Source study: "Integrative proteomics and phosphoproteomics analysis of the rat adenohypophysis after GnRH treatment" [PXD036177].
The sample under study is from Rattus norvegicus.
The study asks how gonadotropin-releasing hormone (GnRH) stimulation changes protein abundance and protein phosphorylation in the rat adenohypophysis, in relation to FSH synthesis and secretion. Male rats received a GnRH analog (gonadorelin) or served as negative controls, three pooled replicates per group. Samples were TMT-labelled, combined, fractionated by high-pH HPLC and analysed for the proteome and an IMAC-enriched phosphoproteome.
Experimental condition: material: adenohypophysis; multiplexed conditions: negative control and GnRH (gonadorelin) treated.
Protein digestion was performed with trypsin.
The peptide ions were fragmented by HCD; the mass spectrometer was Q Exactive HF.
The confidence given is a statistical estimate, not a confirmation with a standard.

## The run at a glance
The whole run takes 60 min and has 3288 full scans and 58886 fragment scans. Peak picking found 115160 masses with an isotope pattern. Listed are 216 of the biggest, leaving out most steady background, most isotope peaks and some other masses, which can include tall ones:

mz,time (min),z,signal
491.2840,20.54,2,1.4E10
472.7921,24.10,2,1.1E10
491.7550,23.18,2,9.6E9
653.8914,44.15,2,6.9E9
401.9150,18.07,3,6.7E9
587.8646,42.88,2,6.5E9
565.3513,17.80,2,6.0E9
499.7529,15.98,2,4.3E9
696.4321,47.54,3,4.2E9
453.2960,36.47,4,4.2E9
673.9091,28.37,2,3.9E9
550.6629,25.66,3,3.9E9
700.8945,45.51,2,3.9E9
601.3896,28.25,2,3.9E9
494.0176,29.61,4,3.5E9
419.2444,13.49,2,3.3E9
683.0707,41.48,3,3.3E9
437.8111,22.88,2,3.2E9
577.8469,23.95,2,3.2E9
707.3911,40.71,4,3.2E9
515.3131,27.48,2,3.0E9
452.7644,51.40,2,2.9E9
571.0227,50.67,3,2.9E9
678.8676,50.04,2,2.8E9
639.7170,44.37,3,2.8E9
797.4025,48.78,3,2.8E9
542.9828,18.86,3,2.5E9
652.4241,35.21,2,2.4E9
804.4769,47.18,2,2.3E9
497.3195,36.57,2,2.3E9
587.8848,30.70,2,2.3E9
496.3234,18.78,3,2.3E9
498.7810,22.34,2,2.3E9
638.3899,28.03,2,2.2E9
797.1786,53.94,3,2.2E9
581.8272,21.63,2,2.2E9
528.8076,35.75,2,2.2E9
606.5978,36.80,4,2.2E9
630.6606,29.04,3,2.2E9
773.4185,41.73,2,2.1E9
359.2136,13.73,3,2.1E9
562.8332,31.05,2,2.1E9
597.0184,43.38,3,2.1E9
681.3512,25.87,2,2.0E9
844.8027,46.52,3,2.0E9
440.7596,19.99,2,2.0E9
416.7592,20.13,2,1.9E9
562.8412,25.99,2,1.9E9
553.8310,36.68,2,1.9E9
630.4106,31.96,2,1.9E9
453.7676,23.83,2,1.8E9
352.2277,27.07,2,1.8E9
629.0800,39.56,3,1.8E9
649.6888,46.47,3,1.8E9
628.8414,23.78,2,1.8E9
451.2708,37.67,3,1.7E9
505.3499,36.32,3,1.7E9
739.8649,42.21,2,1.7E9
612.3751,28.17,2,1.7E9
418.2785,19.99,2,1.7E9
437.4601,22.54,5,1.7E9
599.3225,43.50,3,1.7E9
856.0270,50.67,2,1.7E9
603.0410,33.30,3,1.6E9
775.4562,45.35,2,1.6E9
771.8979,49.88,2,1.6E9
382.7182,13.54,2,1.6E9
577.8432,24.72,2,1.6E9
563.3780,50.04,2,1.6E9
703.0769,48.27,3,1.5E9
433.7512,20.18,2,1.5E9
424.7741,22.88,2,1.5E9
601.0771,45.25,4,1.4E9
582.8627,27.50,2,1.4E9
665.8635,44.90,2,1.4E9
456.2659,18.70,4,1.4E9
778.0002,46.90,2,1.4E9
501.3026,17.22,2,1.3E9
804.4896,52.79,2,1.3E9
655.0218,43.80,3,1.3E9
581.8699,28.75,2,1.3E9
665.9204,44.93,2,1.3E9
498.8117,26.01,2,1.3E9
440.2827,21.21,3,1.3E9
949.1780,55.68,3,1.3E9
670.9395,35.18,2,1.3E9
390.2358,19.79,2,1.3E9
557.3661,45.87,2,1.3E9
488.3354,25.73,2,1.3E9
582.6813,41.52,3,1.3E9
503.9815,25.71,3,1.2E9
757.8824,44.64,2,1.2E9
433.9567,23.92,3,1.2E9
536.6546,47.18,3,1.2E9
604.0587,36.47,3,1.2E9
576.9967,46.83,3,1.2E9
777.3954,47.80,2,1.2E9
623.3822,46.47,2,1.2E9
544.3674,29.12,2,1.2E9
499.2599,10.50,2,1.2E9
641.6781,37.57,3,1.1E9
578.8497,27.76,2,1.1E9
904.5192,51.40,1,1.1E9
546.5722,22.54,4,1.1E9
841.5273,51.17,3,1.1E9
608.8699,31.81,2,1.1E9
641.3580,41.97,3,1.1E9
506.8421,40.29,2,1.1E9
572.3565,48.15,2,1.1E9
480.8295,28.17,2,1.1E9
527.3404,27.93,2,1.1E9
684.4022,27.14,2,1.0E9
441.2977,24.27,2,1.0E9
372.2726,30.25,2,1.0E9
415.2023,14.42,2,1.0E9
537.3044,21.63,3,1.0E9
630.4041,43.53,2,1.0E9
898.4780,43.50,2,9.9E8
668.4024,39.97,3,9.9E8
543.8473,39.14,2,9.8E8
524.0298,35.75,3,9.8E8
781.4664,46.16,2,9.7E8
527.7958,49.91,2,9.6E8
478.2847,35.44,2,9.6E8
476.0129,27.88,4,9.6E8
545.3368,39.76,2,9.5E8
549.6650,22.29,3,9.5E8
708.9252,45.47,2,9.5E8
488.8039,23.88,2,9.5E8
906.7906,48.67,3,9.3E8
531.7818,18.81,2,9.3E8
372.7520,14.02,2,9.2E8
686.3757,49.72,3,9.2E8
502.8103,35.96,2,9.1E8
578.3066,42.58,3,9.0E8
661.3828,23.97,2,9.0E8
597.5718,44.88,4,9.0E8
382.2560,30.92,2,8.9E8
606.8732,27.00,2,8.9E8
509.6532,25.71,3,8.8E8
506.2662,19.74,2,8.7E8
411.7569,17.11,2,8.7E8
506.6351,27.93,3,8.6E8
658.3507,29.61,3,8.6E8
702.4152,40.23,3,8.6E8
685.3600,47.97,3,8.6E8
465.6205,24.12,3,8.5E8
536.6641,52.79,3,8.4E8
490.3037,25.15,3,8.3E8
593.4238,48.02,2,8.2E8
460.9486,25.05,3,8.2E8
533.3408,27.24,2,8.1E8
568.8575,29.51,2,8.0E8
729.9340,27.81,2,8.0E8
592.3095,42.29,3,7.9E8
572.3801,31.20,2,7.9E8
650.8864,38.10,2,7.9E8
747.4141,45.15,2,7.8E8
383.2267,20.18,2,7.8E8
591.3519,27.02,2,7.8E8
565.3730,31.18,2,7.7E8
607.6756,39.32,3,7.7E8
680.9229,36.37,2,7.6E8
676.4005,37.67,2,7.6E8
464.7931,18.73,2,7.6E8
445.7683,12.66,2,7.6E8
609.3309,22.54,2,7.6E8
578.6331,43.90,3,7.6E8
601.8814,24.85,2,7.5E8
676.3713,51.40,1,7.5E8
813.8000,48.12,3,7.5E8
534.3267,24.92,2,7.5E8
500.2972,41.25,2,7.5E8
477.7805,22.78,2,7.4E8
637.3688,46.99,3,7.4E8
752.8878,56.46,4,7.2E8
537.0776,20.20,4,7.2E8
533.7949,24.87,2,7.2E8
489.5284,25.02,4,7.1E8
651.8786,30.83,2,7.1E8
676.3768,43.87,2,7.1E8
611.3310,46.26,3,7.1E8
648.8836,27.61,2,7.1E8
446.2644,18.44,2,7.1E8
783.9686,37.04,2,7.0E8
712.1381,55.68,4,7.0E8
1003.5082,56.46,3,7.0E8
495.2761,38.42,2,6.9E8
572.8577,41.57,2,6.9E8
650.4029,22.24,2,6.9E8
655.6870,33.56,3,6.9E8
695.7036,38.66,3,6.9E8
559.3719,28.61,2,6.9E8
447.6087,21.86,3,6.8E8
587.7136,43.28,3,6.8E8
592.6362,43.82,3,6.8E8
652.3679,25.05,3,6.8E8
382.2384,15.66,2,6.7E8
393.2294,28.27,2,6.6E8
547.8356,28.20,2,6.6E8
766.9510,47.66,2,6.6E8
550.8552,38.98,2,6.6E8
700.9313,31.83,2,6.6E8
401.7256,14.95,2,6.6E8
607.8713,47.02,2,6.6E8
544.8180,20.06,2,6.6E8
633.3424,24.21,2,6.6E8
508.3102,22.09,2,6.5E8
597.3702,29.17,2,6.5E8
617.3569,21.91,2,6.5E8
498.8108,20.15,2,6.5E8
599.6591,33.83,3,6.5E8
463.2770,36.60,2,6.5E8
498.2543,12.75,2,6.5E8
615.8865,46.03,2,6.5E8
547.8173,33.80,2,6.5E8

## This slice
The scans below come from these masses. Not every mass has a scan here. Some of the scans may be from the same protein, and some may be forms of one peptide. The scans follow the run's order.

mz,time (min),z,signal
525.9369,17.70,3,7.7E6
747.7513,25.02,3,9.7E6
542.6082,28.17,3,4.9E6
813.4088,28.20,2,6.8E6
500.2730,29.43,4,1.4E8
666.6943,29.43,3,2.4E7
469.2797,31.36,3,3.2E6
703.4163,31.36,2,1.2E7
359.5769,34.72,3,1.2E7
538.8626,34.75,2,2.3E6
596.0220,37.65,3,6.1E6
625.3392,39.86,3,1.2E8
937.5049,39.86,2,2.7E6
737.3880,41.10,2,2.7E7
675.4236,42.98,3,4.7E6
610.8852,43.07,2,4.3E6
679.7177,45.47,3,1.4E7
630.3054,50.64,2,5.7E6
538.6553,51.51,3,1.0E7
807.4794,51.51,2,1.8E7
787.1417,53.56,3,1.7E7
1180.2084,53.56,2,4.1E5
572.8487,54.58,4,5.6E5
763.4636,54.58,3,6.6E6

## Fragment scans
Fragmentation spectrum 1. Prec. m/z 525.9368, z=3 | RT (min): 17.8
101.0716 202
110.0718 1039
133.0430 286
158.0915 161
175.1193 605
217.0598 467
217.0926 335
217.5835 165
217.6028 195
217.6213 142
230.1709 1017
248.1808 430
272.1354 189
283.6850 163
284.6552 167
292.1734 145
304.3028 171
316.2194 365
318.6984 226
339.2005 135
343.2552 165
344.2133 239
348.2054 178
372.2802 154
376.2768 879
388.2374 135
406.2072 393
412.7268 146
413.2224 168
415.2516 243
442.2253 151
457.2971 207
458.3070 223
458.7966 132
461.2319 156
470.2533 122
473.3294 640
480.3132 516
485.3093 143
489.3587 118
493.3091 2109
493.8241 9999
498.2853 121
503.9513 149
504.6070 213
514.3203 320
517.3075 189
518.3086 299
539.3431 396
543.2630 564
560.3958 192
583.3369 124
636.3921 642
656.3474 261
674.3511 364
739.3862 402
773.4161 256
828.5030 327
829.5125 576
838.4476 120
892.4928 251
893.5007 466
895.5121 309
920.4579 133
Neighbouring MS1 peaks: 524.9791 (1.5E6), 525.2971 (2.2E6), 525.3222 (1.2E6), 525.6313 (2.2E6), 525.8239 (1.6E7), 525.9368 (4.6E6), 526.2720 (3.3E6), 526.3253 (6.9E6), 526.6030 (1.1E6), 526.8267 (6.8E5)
Suggested sequence: [TMT6plex]-GQVC[Carbamidomethyl]VM[Oxidation]IHSGSR
Confidence: 90%
Annotation: 175.1193: y1; 406.2072: y4; 543.2630: y5; 272.1354: y5^2+; 656.3474: y6; 415.2516: b2; 514.3203: b3; 674.3511: b4; 773.4161: b5; 920.4579: b6; 158.0915: y1-NH3; 739.3862: y7-CH4SO; 504.6070: parent-CH4SO^3+; 101.0716: Q immonium; 110.0718: H immonium; 133.0430: C(cam) immonium; 230.1709: intact tag

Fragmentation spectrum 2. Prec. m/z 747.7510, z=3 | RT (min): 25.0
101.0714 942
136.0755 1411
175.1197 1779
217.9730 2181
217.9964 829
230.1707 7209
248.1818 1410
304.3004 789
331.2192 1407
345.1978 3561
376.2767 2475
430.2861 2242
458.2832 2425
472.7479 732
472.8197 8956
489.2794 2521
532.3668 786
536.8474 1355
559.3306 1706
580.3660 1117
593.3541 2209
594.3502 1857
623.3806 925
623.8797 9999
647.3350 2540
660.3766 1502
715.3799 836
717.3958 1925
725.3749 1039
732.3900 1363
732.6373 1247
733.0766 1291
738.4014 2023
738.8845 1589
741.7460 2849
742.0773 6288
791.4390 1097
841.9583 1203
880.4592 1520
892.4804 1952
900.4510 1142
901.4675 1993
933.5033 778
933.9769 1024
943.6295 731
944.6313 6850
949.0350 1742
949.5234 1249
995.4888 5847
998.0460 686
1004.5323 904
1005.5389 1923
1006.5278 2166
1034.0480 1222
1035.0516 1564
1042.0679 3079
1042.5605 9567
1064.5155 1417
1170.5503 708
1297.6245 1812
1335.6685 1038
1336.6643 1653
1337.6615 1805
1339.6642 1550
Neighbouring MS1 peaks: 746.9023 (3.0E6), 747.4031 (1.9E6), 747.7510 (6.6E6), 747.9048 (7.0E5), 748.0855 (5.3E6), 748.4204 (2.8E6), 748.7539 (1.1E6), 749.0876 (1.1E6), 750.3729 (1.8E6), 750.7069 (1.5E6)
Suggested sequence: [TMT6plex]-DITTGYDSSQPNK[TMT6plex]K[TMT6plex]
Confidence: 99%
Annotation: 376.2767: y1; 944.6313: y4; 472.8197: y4^2+; 536.8474: y5^2+; 580.3660: y6^2+; 623.8797: y7^2+; 791.4390: y10^2+; 841.9583: y11^2+; 892.4804: y12^2+; 949.0350: y13^2+; 345.1978: b1; 458.2832: b2; 559.3306: b3; 660.3766: b4; 717.3958: b5; 880.4592: b6; 995.4888: b7; 1297.6245: b10; 1064.5155: b8-H2O; 430.2861: a2; 741.7460: parent-H2O^3+; 742.0773: parent-NH3^3+; 101.0714: Q immonium; 136.0755: Y immonium; 230.1707: intact tag
Further peaks fit a co-eluting peptide: [TMT6plex]-TVYPQADSNLR (2+, m/z 746.90): 175.1197: y1; 489.2794: y4; 593.3541: b3; 900.4510: y8; 1004.5323: b7

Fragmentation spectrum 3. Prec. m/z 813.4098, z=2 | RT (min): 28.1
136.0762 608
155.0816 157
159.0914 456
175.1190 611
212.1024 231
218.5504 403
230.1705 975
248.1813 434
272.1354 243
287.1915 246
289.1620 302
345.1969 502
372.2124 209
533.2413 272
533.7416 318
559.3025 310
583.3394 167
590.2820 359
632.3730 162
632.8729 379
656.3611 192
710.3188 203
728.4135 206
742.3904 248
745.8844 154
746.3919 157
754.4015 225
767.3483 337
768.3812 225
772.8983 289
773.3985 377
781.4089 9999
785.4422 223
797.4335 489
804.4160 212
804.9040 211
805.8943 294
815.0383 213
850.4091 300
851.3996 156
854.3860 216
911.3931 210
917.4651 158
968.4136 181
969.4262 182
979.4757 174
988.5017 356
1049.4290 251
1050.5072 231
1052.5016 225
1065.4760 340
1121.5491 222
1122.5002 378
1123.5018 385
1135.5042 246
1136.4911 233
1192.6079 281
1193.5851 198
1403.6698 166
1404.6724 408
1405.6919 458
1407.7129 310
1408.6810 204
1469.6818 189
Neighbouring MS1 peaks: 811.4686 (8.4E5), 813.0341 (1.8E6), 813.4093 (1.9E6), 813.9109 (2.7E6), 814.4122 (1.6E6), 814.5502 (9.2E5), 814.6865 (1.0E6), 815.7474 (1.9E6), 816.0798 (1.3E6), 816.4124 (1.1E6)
Suggested sequence: [TMT6plex]-GM[Oxidation]AAAGNYAWVNR
Confidence: 90%
Annotation: 175.1190: y1; 289.1620: y2; 979.4757: y8; 1050.5072: y9; 1121.5491: y10; 287.1915: b1; 1052.5016: b9; 272.1354: y2-NH3; 583.3394: b5-CH4SO; 754.4015: b7-CH4SO; 917.4651: b8-CH4SO; 988.5017: b9-CH4SO; 781.4089: parent-CH4SO^2+; 136.0762: Y immonium; 159.0914: W immonium; 230.1705: intact tag

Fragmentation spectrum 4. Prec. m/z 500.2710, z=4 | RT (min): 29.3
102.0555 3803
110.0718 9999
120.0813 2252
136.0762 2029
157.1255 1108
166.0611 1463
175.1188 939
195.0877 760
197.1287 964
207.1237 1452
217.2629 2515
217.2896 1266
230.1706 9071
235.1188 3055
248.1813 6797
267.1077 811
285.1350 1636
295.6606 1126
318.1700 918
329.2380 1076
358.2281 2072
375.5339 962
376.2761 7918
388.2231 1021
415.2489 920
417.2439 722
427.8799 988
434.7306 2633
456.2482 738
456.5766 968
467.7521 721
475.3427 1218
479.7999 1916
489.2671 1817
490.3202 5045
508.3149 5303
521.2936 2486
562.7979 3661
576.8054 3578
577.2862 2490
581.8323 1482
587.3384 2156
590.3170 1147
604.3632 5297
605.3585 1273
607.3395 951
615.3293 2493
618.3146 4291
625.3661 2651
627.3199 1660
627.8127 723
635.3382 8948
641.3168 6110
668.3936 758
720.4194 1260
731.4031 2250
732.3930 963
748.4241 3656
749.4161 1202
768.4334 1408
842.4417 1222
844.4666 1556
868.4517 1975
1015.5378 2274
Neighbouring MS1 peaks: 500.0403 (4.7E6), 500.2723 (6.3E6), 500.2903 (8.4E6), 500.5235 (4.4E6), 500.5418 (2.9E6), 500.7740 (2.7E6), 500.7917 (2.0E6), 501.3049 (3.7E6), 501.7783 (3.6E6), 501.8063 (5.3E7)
Suggested sequence: [TMT6plex]-VC[Carbamidomethyl]EIHFHEINNK[TMT6plex]
Confidence: 99%
Annotation: 376.2761: y1; 490.3202: y2; 604.3632: y3; 329.2380: b1; 489.2671: b2; 618.3146: b3; 731.4031: b4; 868.4517: b5; 434.7306: b5^2+; 1015.5378: b6; 576.8054: b7^2+; 641.3168: b8^2+; 427.8799: b8^3+; 587.3384: y3-NH3; 590.3170: a3; 102.0555: E immonium; 110.0718: H immonium; 120.0813: F immonium; 230.1706: intact tag

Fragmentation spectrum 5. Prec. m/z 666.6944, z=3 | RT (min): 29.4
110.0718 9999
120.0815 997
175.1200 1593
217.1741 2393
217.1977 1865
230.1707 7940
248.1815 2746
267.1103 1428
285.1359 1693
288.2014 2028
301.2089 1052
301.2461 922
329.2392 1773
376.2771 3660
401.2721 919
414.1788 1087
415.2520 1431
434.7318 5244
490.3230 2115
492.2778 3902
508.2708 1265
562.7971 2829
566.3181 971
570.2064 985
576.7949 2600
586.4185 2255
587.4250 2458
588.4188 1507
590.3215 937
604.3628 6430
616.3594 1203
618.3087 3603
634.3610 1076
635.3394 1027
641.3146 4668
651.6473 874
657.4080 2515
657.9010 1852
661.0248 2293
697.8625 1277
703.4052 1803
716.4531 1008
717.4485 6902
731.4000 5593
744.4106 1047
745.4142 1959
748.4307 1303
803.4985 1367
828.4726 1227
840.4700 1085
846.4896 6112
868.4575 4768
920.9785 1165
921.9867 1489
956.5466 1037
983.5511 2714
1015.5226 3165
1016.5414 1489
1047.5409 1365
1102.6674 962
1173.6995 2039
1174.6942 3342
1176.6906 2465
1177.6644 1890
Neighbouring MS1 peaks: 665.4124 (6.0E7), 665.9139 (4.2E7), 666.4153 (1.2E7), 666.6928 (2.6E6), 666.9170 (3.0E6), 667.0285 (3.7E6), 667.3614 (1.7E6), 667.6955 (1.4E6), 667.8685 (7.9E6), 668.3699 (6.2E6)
Same neutral mass as scan 4, at another charge and at about the same time. Recurring here: scan 4's b5, b5^2+, b6, b7^2+, b8^2+, y1, y2 and y3.
Suggested sequence: [TMT6plex]-VC[Carbamidomethyl]EIHFHEINNK[TMT6plex]
Confidence: 99%
Annotation: 376.2771: y1; 490.3230: y2; 604.3628: y3; 717.4485: y4; 846.4896: y5; 983.5511: y6; 492.2778: y6^2+; 329.2392: b1; 618.3087: b3; 731.4000: b4; 868.4575: b5; 434.7318: b5^2+; 1015.5226: b6; 508.2708: b6^2+; 576.7949: b7^2+; 641.3146: b8^2+; 697.8625: b9^2+; 828.4726: y5-H2O; 301.2461: a1; 590.3215: a3; 703.4052: a4; 661.0248: parent-NH3^3+; 267.1103: int. HE; 285.1359: int. HF; 414.1788: int. FHE; 110.0718: H immonium; 120.0815: F immonium; 230.1707: intact tag

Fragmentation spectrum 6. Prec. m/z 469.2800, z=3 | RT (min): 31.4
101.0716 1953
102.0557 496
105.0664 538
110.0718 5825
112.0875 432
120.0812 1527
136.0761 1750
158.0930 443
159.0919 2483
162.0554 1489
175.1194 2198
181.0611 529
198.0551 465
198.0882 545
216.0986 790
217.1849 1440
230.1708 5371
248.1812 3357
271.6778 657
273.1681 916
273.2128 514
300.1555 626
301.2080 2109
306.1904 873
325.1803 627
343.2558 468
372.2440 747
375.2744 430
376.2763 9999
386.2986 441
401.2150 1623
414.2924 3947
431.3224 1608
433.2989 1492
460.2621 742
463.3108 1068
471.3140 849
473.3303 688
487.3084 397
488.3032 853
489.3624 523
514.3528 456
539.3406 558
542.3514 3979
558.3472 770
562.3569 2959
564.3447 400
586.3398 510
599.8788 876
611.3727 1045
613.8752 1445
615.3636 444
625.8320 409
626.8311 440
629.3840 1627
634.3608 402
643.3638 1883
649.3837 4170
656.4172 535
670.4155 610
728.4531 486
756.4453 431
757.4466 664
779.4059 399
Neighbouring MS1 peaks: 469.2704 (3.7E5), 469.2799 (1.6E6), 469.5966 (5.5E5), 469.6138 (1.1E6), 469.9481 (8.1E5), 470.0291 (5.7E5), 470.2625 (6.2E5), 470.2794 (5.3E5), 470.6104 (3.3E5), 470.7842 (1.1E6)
Suggested sequence: [TMT6plex]-ALQSQSWK[TMT6plex]
Confidence: 99%
Annotation: 376.2763: y1; 562.3569: y2; 649.3837: y3; 301.2080: b1; 414.2924: b2; 542.3514: b3; 629.3840: b4; 757.4466: b5; 273.1681: y2-NH3^2+; 611.3727: b4-H2O; 273.2128: a1; 386.2986: a2; 514.3528: a3; 101.0716: Q immonium; 159.0919: W immonium; 230.1708: intact tag

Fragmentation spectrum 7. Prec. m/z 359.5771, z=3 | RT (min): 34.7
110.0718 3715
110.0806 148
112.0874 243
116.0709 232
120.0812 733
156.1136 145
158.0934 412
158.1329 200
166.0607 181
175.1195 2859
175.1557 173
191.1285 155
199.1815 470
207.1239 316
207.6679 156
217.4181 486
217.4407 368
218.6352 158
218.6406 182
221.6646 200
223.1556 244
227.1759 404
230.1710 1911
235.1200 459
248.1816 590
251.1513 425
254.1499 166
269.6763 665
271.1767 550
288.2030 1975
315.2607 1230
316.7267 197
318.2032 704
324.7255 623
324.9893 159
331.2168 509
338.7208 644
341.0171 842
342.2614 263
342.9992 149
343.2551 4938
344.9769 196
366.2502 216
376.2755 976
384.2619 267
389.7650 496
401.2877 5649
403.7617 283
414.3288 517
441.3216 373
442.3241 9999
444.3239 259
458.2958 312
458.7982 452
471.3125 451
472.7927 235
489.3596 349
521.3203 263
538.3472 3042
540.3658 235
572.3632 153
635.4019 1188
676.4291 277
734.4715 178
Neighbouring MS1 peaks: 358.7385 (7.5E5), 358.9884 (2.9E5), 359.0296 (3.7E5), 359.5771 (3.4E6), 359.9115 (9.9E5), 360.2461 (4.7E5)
Suggested sequence: [TMT6plex]-IVPHLLR
Confidence: 95%
Annotation: 175.1195: y1; 288.2030: y2; 401.2877: y3; 538.3472: y4; 269.6763: y4^2+; 635.4019: y5; 318.2032: y5^2+; 734.4715: y6; 343.2551: b1; 442.3241: b2; 676.4291: b4; 338.7208: b4^2+; 158.0934: y1-NH3; 271.1767: y2-NH3; 384.2619: y3-NH3; 521.3203: y4-NH3; 315.2607: a1; 414.3288: a2; 199.1815: int. LL-CO; 207.1239: int. PH-CO; 223.1556: int. HL-CO; 227.1759: int. LL; 235.1200: int. PH; 251.1513: int. HL; 110.0718: H immonium; 112.0874: R-NH3 immonium; 230.1710: intact tag

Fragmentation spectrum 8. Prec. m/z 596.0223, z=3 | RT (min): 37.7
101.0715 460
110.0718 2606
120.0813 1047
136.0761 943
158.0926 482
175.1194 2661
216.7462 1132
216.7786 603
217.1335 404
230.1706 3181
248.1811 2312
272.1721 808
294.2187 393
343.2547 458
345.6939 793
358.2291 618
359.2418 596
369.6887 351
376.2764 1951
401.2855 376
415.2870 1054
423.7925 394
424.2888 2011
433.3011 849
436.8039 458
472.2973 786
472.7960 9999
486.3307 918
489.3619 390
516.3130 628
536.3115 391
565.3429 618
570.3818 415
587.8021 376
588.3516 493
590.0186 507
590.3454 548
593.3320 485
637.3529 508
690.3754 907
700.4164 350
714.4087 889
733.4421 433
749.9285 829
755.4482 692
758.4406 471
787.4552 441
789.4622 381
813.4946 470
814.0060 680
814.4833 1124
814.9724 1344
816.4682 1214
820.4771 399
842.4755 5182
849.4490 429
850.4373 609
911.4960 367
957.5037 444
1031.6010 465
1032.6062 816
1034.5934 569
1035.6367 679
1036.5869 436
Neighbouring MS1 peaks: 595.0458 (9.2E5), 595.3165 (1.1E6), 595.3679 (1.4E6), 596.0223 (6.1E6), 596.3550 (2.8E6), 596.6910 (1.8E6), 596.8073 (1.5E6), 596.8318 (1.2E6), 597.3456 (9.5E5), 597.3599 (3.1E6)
Suggested sequence: [TMT6plex]-K[TMT6plex]LEN[Deamidated]SPLGEALR
Confidence: 99%
Annotation: 175.1194: y1; 359.2418: y3; 755.4482: y7; 842.4755: y8; 957.5037: y9; 294.2187: b1^2+; 415.2870: b3^2+; 472.7960: b4^2+; 516.3130: b5^2+; 714.4087: b9^2+; 749.9285: b10^2+; 158.0926: y1-NH3; 590.0186: parent-H2O^3+; 590.3454: parent-NH3^3+; 230.1706: intact tag

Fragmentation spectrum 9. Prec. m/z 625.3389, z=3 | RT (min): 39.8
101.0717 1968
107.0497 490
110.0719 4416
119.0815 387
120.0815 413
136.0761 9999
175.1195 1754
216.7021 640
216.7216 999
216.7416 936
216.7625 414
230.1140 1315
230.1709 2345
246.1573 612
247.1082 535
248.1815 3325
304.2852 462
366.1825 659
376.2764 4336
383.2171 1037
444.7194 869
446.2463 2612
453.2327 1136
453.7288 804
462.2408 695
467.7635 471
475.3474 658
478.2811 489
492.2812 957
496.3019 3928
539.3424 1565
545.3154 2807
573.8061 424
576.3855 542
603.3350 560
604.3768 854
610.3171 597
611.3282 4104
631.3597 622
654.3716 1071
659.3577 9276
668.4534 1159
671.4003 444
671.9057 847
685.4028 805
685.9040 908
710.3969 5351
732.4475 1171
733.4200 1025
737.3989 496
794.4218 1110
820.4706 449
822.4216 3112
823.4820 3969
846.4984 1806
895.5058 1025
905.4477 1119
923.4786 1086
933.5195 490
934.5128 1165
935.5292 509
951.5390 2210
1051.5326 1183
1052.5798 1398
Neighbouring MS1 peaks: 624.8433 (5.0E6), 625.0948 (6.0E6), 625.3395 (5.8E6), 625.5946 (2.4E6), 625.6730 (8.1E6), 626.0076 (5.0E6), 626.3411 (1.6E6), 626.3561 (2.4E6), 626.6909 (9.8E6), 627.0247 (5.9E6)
Suggested sequence: [TMT6plex]-TDVNYTQLVDLHAR
Confidence: 99%
Annotation: 175.1195: y1; 246.1573: y2; 383.2171: y3; 496.3019: y4; 611.3282: y5; 710.3969: y6; 823.4820: y7; 951.5390: y8; 1052.5798: y9; 446.2463: b2; 545.3154: b3; 659.3577: b4; 822.4216: b5; 923.4786: b6; 1051.5326: b7; 934.5128: y8-NH3; 467.7635: y8-NH3^2+; 631.3597: a4; 794.4218: a5; 230.1140: int. TQ; 101.0717: Q immonium; 110.0719: H immonium; 136.0761: Y immonium; 230.1709: intact tag

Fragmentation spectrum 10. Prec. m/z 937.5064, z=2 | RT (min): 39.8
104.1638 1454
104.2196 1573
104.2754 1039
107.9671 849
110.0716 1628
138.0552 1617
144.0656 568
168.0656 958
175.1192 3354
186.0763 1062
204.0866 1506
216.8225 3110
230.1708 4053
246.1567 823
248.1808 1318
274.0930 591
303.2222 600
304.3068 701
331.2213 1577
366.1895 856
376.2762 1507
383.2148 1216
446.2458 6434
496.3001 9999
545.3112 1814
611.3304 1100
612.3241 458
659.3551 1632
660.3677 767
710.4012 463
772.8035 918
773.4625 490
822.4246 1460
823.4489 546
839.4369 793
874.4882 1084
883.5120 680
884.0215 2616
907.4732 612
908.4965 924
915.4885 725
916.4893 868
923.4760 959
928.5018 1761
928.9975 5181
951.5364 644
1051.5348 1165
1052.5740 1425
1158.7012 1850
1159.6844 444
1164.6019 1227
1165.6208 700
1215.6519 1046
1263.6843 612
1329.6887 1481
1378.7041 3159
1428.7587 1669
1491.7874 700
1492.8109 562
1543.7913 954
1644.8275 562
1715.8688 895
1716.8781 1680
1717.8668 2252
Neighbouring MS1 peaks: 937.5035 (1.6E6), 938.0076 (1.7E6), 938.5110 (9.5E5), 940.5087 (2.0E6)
The same neutral mass as scan 9, at another charge and at about the same time. Shared peaks include scan 9's y1, y2, y3, y4, y5, y6, y8 and y9.
Suggested sequence: [TMT6plex]-TDVNYTQLVDLHAR
Confidence: 99%
Annotation: 175.1192: y1; 246.1567: y2; 383.2148: y3; 496.3001: y4; 611.3304: y5; 710.4012: y6; 951.5364: y8; 1052.5740: y9; 1215.6519: y10; 1329.6887: y11; 1428.7587: y12; 1543.7913: y13; 331.2213: b1; 446.2458: b2; 545.3112: b3; 659.3551: b4; 822.4246: b5; 923.4760: b6; 1051.5348: b7; 1164.6019: b8; 1263.6843: b9; 1378.7041: b10; 1491.7874: b11; 366.1895: y3-NH3; 303.2222: a1; 928.5018: parent-H2O^2+; 928.9975: parent-NH3^2+; 110.0716: H immonium; 230.1708: intact tag

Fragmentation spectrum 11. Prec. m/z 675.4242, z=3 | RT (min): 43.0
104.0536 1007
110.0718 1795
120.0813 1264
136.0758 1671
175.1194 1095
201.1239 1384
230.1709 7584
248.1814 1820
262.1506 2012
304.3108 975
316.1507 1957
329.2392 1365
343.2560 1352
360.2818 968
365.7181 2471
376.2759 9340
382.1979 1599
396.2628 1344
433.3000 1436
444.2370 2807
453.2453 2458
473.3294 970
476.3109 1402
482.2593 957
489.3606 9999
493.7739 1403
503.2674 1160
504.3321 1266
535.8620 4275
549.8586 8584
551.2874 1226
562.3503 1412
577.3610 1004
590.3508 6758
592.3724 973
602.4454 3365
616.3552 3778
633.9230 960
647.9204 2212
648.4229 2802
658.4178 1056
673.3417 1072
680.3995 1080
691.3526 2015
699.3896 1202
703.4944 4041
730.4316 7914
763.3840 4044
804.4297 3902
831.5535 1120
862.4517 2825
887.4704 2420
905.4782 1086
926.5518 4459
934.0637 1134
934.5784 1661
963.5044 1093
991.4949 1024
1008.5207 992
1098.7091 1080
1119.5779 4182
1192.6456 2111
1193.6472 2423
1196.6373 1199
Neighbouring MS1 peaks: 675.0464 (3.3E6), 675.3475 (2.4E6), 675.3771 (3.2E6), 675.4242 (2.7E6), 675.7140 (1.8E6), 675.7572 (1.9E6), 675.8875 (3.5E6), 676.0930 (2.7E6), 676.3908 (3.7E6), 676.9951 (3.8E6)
Suggested sequence: [TMT6plex]-GFK[TMT6plex]PPIPVPEQK[TMT6plex]
Confidence: 60%
Annotation: 376.2759: y1; 504.3321: y2; 730.4316: y4; 365.7181: y4^2+; 926.5518: y6; 396.2628: b3^2+; 1098.7091: b6; 549.8586: b6^2+; 647.9204: b8^2+; 616.3552: y3-NH3; 120.0813: F immonium; 230.1709: intact tag; 648.4229: b8^2+ isotope

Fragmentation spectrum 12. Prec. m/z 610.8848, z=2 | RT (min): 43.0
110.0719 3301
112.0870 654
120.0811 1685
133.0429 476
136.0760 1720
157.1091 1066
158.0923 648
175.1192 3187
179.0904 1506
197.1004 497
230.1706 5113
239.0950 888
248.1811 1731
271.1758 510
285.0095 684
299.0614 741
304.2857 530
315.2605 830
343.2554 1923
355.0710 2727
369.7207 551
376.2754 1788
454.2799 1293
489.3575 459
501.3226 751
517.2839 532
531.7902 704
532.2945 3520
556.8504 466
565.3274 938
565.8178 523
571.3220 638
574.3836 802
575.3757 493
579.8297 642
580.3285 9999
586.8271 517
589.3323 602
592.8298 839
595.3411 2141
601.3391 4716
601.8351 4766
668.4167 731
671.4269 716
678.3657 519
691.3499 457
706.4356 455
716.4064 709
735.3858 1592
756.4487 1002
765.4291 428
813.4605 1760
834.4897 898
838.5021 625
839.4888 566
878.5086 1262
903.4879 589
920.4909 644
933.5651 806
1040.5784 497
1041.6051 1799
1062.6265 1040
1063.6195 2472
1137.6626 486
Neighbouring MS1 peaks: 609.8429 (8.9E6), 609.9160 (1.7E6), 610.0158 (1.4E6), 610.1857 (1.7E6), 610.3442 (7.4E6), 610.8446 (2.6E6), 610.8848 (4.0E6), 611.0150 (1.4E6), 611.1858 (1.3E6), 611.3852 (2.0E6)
Suggested sequence: [TMT6plex]-IIQSYVLR
Confidence: 90%
Annotation: 175.1192: y1; 765.4291: y6; 878.5086: y7; 343.2554: b1; 671.4269: b4; 834.4897: b5; 933.5651: b6; 157.1091: y1-H2O; 158.0923: y1-NH3; 271.1758: y2-NH3; 315.2605: a1; 112.0870: R-NH3 immonium; 136.0760: Y immonium; 230.1706: intact tag

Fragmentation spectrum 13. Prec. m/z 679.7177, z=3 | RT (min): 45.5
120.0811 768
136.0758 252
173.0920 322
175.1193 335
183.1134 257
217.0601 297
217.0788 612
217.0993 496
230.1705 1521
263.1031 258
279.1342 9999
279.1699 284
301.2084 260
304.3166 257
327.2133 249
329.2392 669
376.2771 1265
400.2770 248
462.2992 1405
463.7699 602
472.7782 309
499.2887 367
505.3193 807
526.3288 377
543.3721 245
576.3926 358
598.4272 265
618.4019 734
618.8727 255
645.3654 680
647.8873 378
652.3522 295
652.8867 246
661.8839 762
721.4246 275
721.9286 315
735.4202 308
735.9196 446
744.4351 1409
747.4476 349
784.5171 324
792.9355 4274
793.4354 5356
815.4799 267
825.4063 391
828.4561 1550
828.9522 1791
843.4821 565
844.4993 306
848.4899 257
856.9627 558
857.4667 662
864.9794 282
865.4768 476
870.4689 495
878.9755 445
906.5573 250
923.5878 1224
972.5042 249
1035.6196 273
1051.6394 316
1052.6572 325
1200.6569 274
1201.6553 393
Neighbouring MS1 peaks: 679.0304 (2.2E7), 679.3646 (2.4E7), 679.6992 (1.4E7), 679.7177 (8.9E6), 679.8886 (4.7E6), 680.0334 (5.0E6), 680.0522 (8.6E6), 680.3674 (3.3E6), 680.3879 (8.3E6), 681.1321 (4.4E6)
Suggested sequence: [TMT6plex]-AIAC[Carbamidomethyl]VVTASSTELEK[TMT6plex]
Confidence: 90%
Annotation: 376.2771: y1; 505.3193: y2; 618.4019: y3; 747.4476: y4; 848.4899: y5; 301.2084: b1; 645.3654: b4; 744.4351: b5; 843.4821: b6; 230.1705: intact tag

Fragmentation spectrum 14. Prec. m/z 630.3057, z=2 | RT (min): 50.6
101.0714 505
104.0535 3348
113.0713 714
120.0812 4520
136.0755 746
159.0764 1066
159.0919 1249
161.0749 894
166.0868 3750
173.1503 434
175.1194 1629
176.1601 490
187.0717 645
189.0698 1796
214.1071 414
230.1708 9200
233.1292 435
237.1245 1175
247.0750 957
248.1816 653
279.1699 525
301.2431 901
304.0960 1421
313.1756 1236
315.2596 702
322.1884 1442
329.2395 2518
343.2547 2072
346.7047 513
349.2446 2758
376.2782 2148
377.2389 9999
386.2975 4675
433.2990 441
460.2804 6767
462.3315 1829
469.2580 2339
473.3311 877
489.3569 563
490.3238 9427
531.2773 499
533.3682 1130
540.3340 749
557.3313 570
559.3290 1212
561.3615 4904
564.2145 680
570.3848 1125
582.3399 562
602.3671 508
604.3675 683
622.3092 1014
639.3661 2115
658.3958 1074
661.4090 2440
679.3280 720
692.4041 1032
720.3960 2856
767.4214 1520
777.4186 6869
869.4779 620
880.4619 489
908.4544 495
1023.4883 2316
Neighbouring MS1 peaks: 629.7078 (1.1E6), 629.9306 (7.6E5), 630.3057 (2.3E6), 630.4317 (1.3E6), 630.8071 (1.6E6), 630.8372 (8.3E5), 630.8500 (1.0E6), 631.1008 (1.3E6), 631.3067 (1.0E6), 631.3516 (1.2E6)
Suggested sequence: [TMT6plex]-VMPYGMDAF
Confidence: 99%
Annotation: 166.0868: y1; 237.1245: y2; 329.2395: b1; 460.2804: b2; 557.3313: b3; 720.3960: b4; 777.4186: b5; 908.4544: b6; 1023.4883: b7; 301.2431: a1; 692.4041: a4; 880.4619: a6; 304.0960: int. GMD; 564.2145: int. PYGMD; 104.0535: M immonium; 120.0812: F immonium; 136.0755: Y immonium; 230.1708: intact tag

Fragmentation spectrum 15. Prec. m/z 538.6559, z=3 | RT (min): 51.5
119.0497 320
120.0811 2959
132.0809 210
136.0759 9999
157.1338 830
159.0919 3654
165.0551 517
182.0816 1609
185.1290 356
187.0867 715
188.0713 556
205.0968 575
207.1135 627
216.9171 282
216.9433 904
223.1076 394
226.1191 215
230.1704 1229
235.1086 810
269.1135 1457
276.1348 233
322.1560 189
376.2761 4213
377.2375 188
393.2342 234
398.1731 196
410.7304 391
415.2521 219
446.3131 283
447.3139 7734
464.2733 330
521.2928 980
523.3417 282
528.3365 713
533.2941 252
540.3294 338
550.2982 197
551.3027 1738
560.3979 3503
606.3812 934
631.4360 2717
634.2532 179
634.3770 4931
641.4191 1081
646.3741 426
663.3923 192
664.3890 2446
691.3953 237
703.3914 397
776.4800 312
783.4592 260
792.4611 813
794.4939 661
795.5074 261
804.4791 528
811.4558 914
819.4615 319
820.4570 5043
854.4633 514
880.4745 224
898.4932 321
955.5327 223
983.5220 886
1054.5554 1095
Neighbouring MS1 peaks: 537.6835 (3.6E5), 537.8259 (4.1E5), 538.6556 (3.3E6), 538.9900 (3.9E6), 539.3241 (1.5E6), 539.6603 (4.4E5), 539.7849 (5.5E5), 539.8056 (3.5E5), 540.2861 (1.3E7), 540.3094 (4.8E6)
Suggested sequence: [TMT6plex]-FSGLWYAIAK[TMT6plex]
Confidence: 99%
Annotation: 376.2761: y1; 447.3139: y2; 560.3979: y3; 631.4360: y4; 794.4939: y5; 377.2375: b1; 464.2733: b2; 521.2928: b3; 634.3770: b4; 820.4570: b5; 983.5220: b6; 1054.5554: b7; 606.3812: a4; 792.4611: a5; 157.1338: int. AI-CO; 185.1290: int. AI; 207.1135: int. YA-CO; 235.1086: int. YA; 120.0811: F immonium; 136.0759: Y immonium; 159.0919: W immonium; 230.1704: intact tag

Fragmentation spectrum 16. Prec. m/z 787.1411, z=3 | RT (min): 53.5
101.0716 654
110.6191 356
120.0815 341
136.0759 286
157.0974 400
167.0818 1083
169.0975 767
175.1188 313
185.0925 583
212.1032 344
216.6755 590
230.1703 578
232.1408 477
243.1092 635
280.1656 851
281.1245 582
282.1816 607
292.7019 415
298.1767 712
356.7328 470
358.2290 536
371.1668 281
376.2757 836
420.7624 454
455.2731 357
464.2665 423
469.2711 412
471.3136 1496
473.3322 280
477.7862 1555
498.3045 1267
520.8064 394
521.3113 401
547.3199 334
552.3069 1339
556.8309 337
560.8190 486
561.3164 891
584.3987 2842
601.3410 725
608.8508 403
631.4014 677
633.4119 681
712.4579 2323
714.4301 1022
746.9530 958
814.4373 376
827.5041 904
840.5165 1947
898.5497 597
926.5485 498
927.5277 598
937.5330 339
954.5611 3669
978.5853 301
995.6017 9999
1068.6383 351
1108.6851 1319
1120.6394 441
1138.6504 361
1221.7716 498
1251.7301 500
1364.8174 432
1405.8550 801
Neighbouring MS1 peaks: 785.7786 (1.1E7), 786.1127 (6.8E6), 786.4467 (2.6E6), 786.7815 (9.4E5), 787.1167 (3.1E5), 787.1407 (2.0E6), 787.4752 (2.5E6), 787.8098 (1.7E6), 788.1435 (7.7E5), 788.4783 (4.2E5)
Suggested sequence: [TMT6plex]-QIIQQNPSLLPALLQQIGR
Confidence: 99%
Annotation: 175.1188: y1; 232.1408: y2; 601.3410: y5; 714.4301: y6; 827.5041: y7; 898.5497: y8; 995.6017: y9; 498.3045: y9^2+; 1108.6851: y10; 1221.7716: y11; 1405.8550: y13; 358.2290: b1; 471.3136: b2; 584.3987: b3; 712.4579: b4; 840.5165: b5; 954.5611: b6; 1138.6504: b8; 1251.7301: b9; 1364.8174: b10; 455.2731: y4-H2O; 937.5330: b6-NH3; 1120.6394: b8-H2O; 157.0974: int. PS-CO; 167.0818: int. PS-H2O; 169.0975: int. PA; 185.0925: int. PS; 212.1032: int. NP; 243.1092: int. QN; 280.1656: int. PSL-H2O; 282.1816: int. LPA; 298.1767: int. PSL; 371.1668: int. QQN; 101.0716: Q immonium; 230.1703: intact tag

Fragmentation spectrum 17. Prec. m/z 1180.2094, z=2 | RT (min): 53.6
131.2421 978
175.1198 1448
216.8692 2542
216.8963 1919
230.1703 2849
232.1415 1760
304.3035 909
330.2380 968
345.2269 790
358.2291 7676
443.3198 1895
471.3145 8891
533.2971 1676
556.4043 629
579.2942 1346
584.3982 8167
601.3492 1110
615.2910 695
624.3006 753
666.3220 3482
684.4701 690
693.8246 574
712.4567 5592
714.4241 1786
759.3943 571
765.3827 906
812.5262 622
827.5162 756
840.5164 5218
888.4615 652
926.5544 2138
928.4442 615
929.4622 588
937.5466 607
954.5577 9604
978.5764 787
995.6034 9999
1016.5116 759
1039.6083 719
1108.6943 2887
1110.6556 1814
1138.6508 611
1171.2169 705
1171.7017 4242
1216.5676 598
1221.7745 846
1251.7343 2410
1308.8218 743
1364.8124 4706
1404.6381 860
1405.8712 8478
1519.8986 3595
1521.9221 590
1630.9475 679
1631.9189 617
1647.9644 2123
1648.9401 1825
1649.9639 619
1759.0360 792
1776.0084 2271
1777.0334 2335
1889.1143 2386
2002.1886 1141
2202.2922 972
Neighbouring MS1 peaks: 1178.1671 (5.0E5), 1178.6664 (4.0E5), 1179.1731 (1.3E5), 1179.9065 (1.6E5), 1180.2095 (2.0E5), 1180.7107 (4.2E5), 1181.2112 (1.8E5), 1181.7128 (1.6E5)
Same neutral mass as scan 16, in a different charge state and at about the same time. The peaks in common include that scan's y2, y5, y6, y7, y9, y10, y11 and y13.
Suggested sequence: [TMT6plex]-QIIQQNPSLLPALLQQIGR
Confidence: 99%
Annotation: 175.1198: y1; 232.1415: y2; 345.2269: y3; 601.3492: y5; 714.4241: y6; 827.5162: y7; 995.6034: y9; 1108.6943: y10; 1221.7745: y11; 1308.8218: y12; 1405.8712: y13; 1519.8986: y14; 1647.9644: y15; 1776.0084: y16; 1889.1143: y17; 2002.1886: y18; 358.2291: b1; 471.3145: b2; 584.3982: b3; 712.4567: b4; 840.5164: b5; 954.5577: b6; 1138.6508: b8; 1251.7343: b9; 1364.8124: b10; 978.5764: y9-NH3; 1630.9475: y15-NH3; 937.5466: b6-NH3; 330.2380: a1; 443.3198: a2; 556.4043: a3; 812.5262: a5; 1110.6556: a8; 1171.2169: parent-H2O^2+; 1171.7017: parent-NH3^2+; 230.1703: intact tag
Further peaks fit a co-eluting peptide: [TMT6plex]-AMTPEQEETASLLSSVTQGMESAYVSPSGYR (3+, m/z 1179.23): 533.2971: b3; 579.2942: y5; 666.3220: y6; 759.3943: b5

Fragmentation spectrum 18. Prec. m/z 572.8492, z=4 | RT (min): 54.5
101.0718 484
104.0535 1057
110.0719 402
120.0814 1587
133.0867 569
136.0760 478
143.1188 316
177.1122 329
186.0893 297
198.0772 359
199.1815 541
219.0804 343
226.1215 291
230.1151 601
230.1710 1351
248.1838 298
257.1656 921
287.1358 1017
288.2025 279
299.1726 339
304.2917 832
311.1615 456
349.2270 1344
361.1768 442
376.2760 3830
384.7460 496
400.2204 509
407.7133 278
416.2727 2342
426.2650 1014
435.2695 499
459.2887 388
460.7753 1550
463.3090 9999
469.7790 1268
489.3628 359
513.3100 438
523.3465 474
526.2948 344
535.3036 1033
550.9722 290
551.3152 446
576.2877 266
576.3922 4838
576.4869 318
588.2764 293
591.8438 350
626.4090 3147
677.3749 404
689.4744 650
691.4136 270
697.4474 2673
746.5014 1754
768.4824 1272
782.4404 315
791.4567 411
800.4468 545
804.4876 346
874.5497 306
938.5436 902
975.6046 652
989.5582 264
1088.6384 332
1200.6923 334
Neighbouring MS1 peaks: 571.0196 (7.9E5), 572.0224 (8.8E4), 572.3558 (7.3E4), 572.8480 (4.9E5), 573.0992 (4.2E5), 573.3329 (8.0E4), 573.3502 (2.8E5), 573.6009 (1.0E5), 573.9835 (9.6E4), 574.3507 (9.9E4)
Suggested sequence: [TMT6plex]-SVPLAATSMLITQGLISK[TMT6plex]
Confidence: 99%
Annotation: 376.2760: y1; 463.3090: y2; 576.3922: y3; 689.4744: y4; 746.5014: y5; 874.5497: y6; 975.6046: y7; 416.2727: b2; 626.4090: b4; 697.4474: b5; 768.4824: b6; 1200.6923: b10; 938.5436: b8-H2O; 186.0893: int. QG; 219.0804: int. SM; 230.1151: int. TQ; 287.1358: int. TQG; 299.1726: int. QGL; 400.2204: int. ITQG; 101.0718: Q immonium; 104.0535: M immonium; 230.1710: intact tag

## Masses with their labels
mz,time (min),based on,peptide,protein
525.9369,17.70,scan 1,[TMT6plex]-GQVC[Carbamidomethyl]VM[Oxidation]IHSGSR,Rtcb
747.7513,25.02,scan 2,[TMT6plex]-DITTGYDSSQPNK[TMT6plex]K[TMT6plex],Pgm2l1
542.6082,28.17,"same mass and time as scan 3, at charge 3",[TMT6plex]-GM[Oxidation]AAAGNYAWVNR,Rtcb
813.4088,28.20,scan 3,[TMT6plex]-GM[Oxidation]AAAGNYAWVNR,Rtcb
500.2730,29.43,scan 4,[TMT6plex]-VC[Carbamidomethyl]EIHFHEINNK[TMT6plex],Msi1
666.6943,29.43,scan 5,[TMT6plex]-VC[Carbamidomethyl]EIHFHEINNK[TMT6plex],Msi1
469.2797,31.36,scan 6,[TMT6plex]-ALQSQSWK[TMT6plex],Ecpas
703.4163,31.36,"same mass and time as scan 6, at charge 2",[TMT6plex]-ALQSQSWK[TMT6plex],Ecpas
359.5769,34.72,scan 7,[TMT6plex]-IVPHLLR,Ecpas
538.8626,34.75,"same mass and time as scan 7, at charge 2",[TMT6plex]-IVPHLLR,Ecpas
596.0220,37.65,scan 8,[TMT6plex]-K[TMT6plex]LEN[Deamidated]SPLGEALR,Ociad1
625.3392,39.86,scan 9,[TMT6plex]-TDVNYTQLVDLHAR,Gpx4
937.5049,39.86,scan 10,[TMT6plex]-TDVNYTQLVDLHAR,Gpx4
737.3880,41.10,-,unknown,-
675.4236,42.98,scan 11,[TMT6plex]-GFK[TMT6plex]PPIPVPEQK[TMT6plex] (uncertain),"Pgm2l1, if the peptide is right"
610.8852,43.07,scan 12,[TMT6plex]-IIQSYVLR,Ccdc186
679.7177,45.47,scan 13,[TMT6plex]-AIAC[Carbamidomethyl]VVTASSTELEK[TMT6plex],Ecpas
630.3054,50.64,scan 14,[TMT6plex]-VMPYGMDAF,Msi1
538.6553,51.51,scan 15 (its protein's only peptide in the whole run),[TMT6plex]-FSGLWYAIAK[TMT6plex],Rbp4 (rests on one peptide)
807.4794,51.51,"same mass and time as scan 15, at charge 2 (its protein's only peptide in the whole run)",[TMT6plex]-FSGLWYAIAK[TMT6plex],Rbp4 (rests on one peptide)
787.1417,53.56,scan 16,[TMT6plex]-QIIQQNPSLLPALLQQIGR,Rad23b
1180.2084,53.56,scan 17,[TMT6plex]-QIIQQNPSLLPALLQQIGR,Rad23b
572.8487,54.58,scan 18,[TMT6plex]-SVPLAATSMLITQGLISK[TMT6plex],Ociad1
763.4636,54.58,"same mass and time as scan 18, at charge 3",[TMT6plex]-SVPLAATSMLITQGLISK[TMT6plex],Ociad1

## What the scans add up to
- Scans 1 and 3: 2 peptides of RNA-splicing ligase RtcB homolog (Rtcb, Q6AYT3). These scans cover residues 252-263 and 309-321 of its 505 residues.
- Scans 4, 5 and 14: 2 peptides of RNA-binding protein Musashi homolog 1 (Msi1, Q8K3P4). These scans cover residues 166-177 and 202-210 of its 362 residues.
- Scans 6, 7 and 13: 3 peptides of Ecm29 proteasome adaptor and scaffold (Ecpas, A0A8I6A123). These scans cover residues 376-382, 1574-1581 and 1630-1644 of its 1884 residues.
- Scans 8 and 18: 2 peptides of OCIA domain-containing protein 1 (Ociad1, Q5XIG4). These scans cover residues 47-64 and 104-115 of its 247 residues.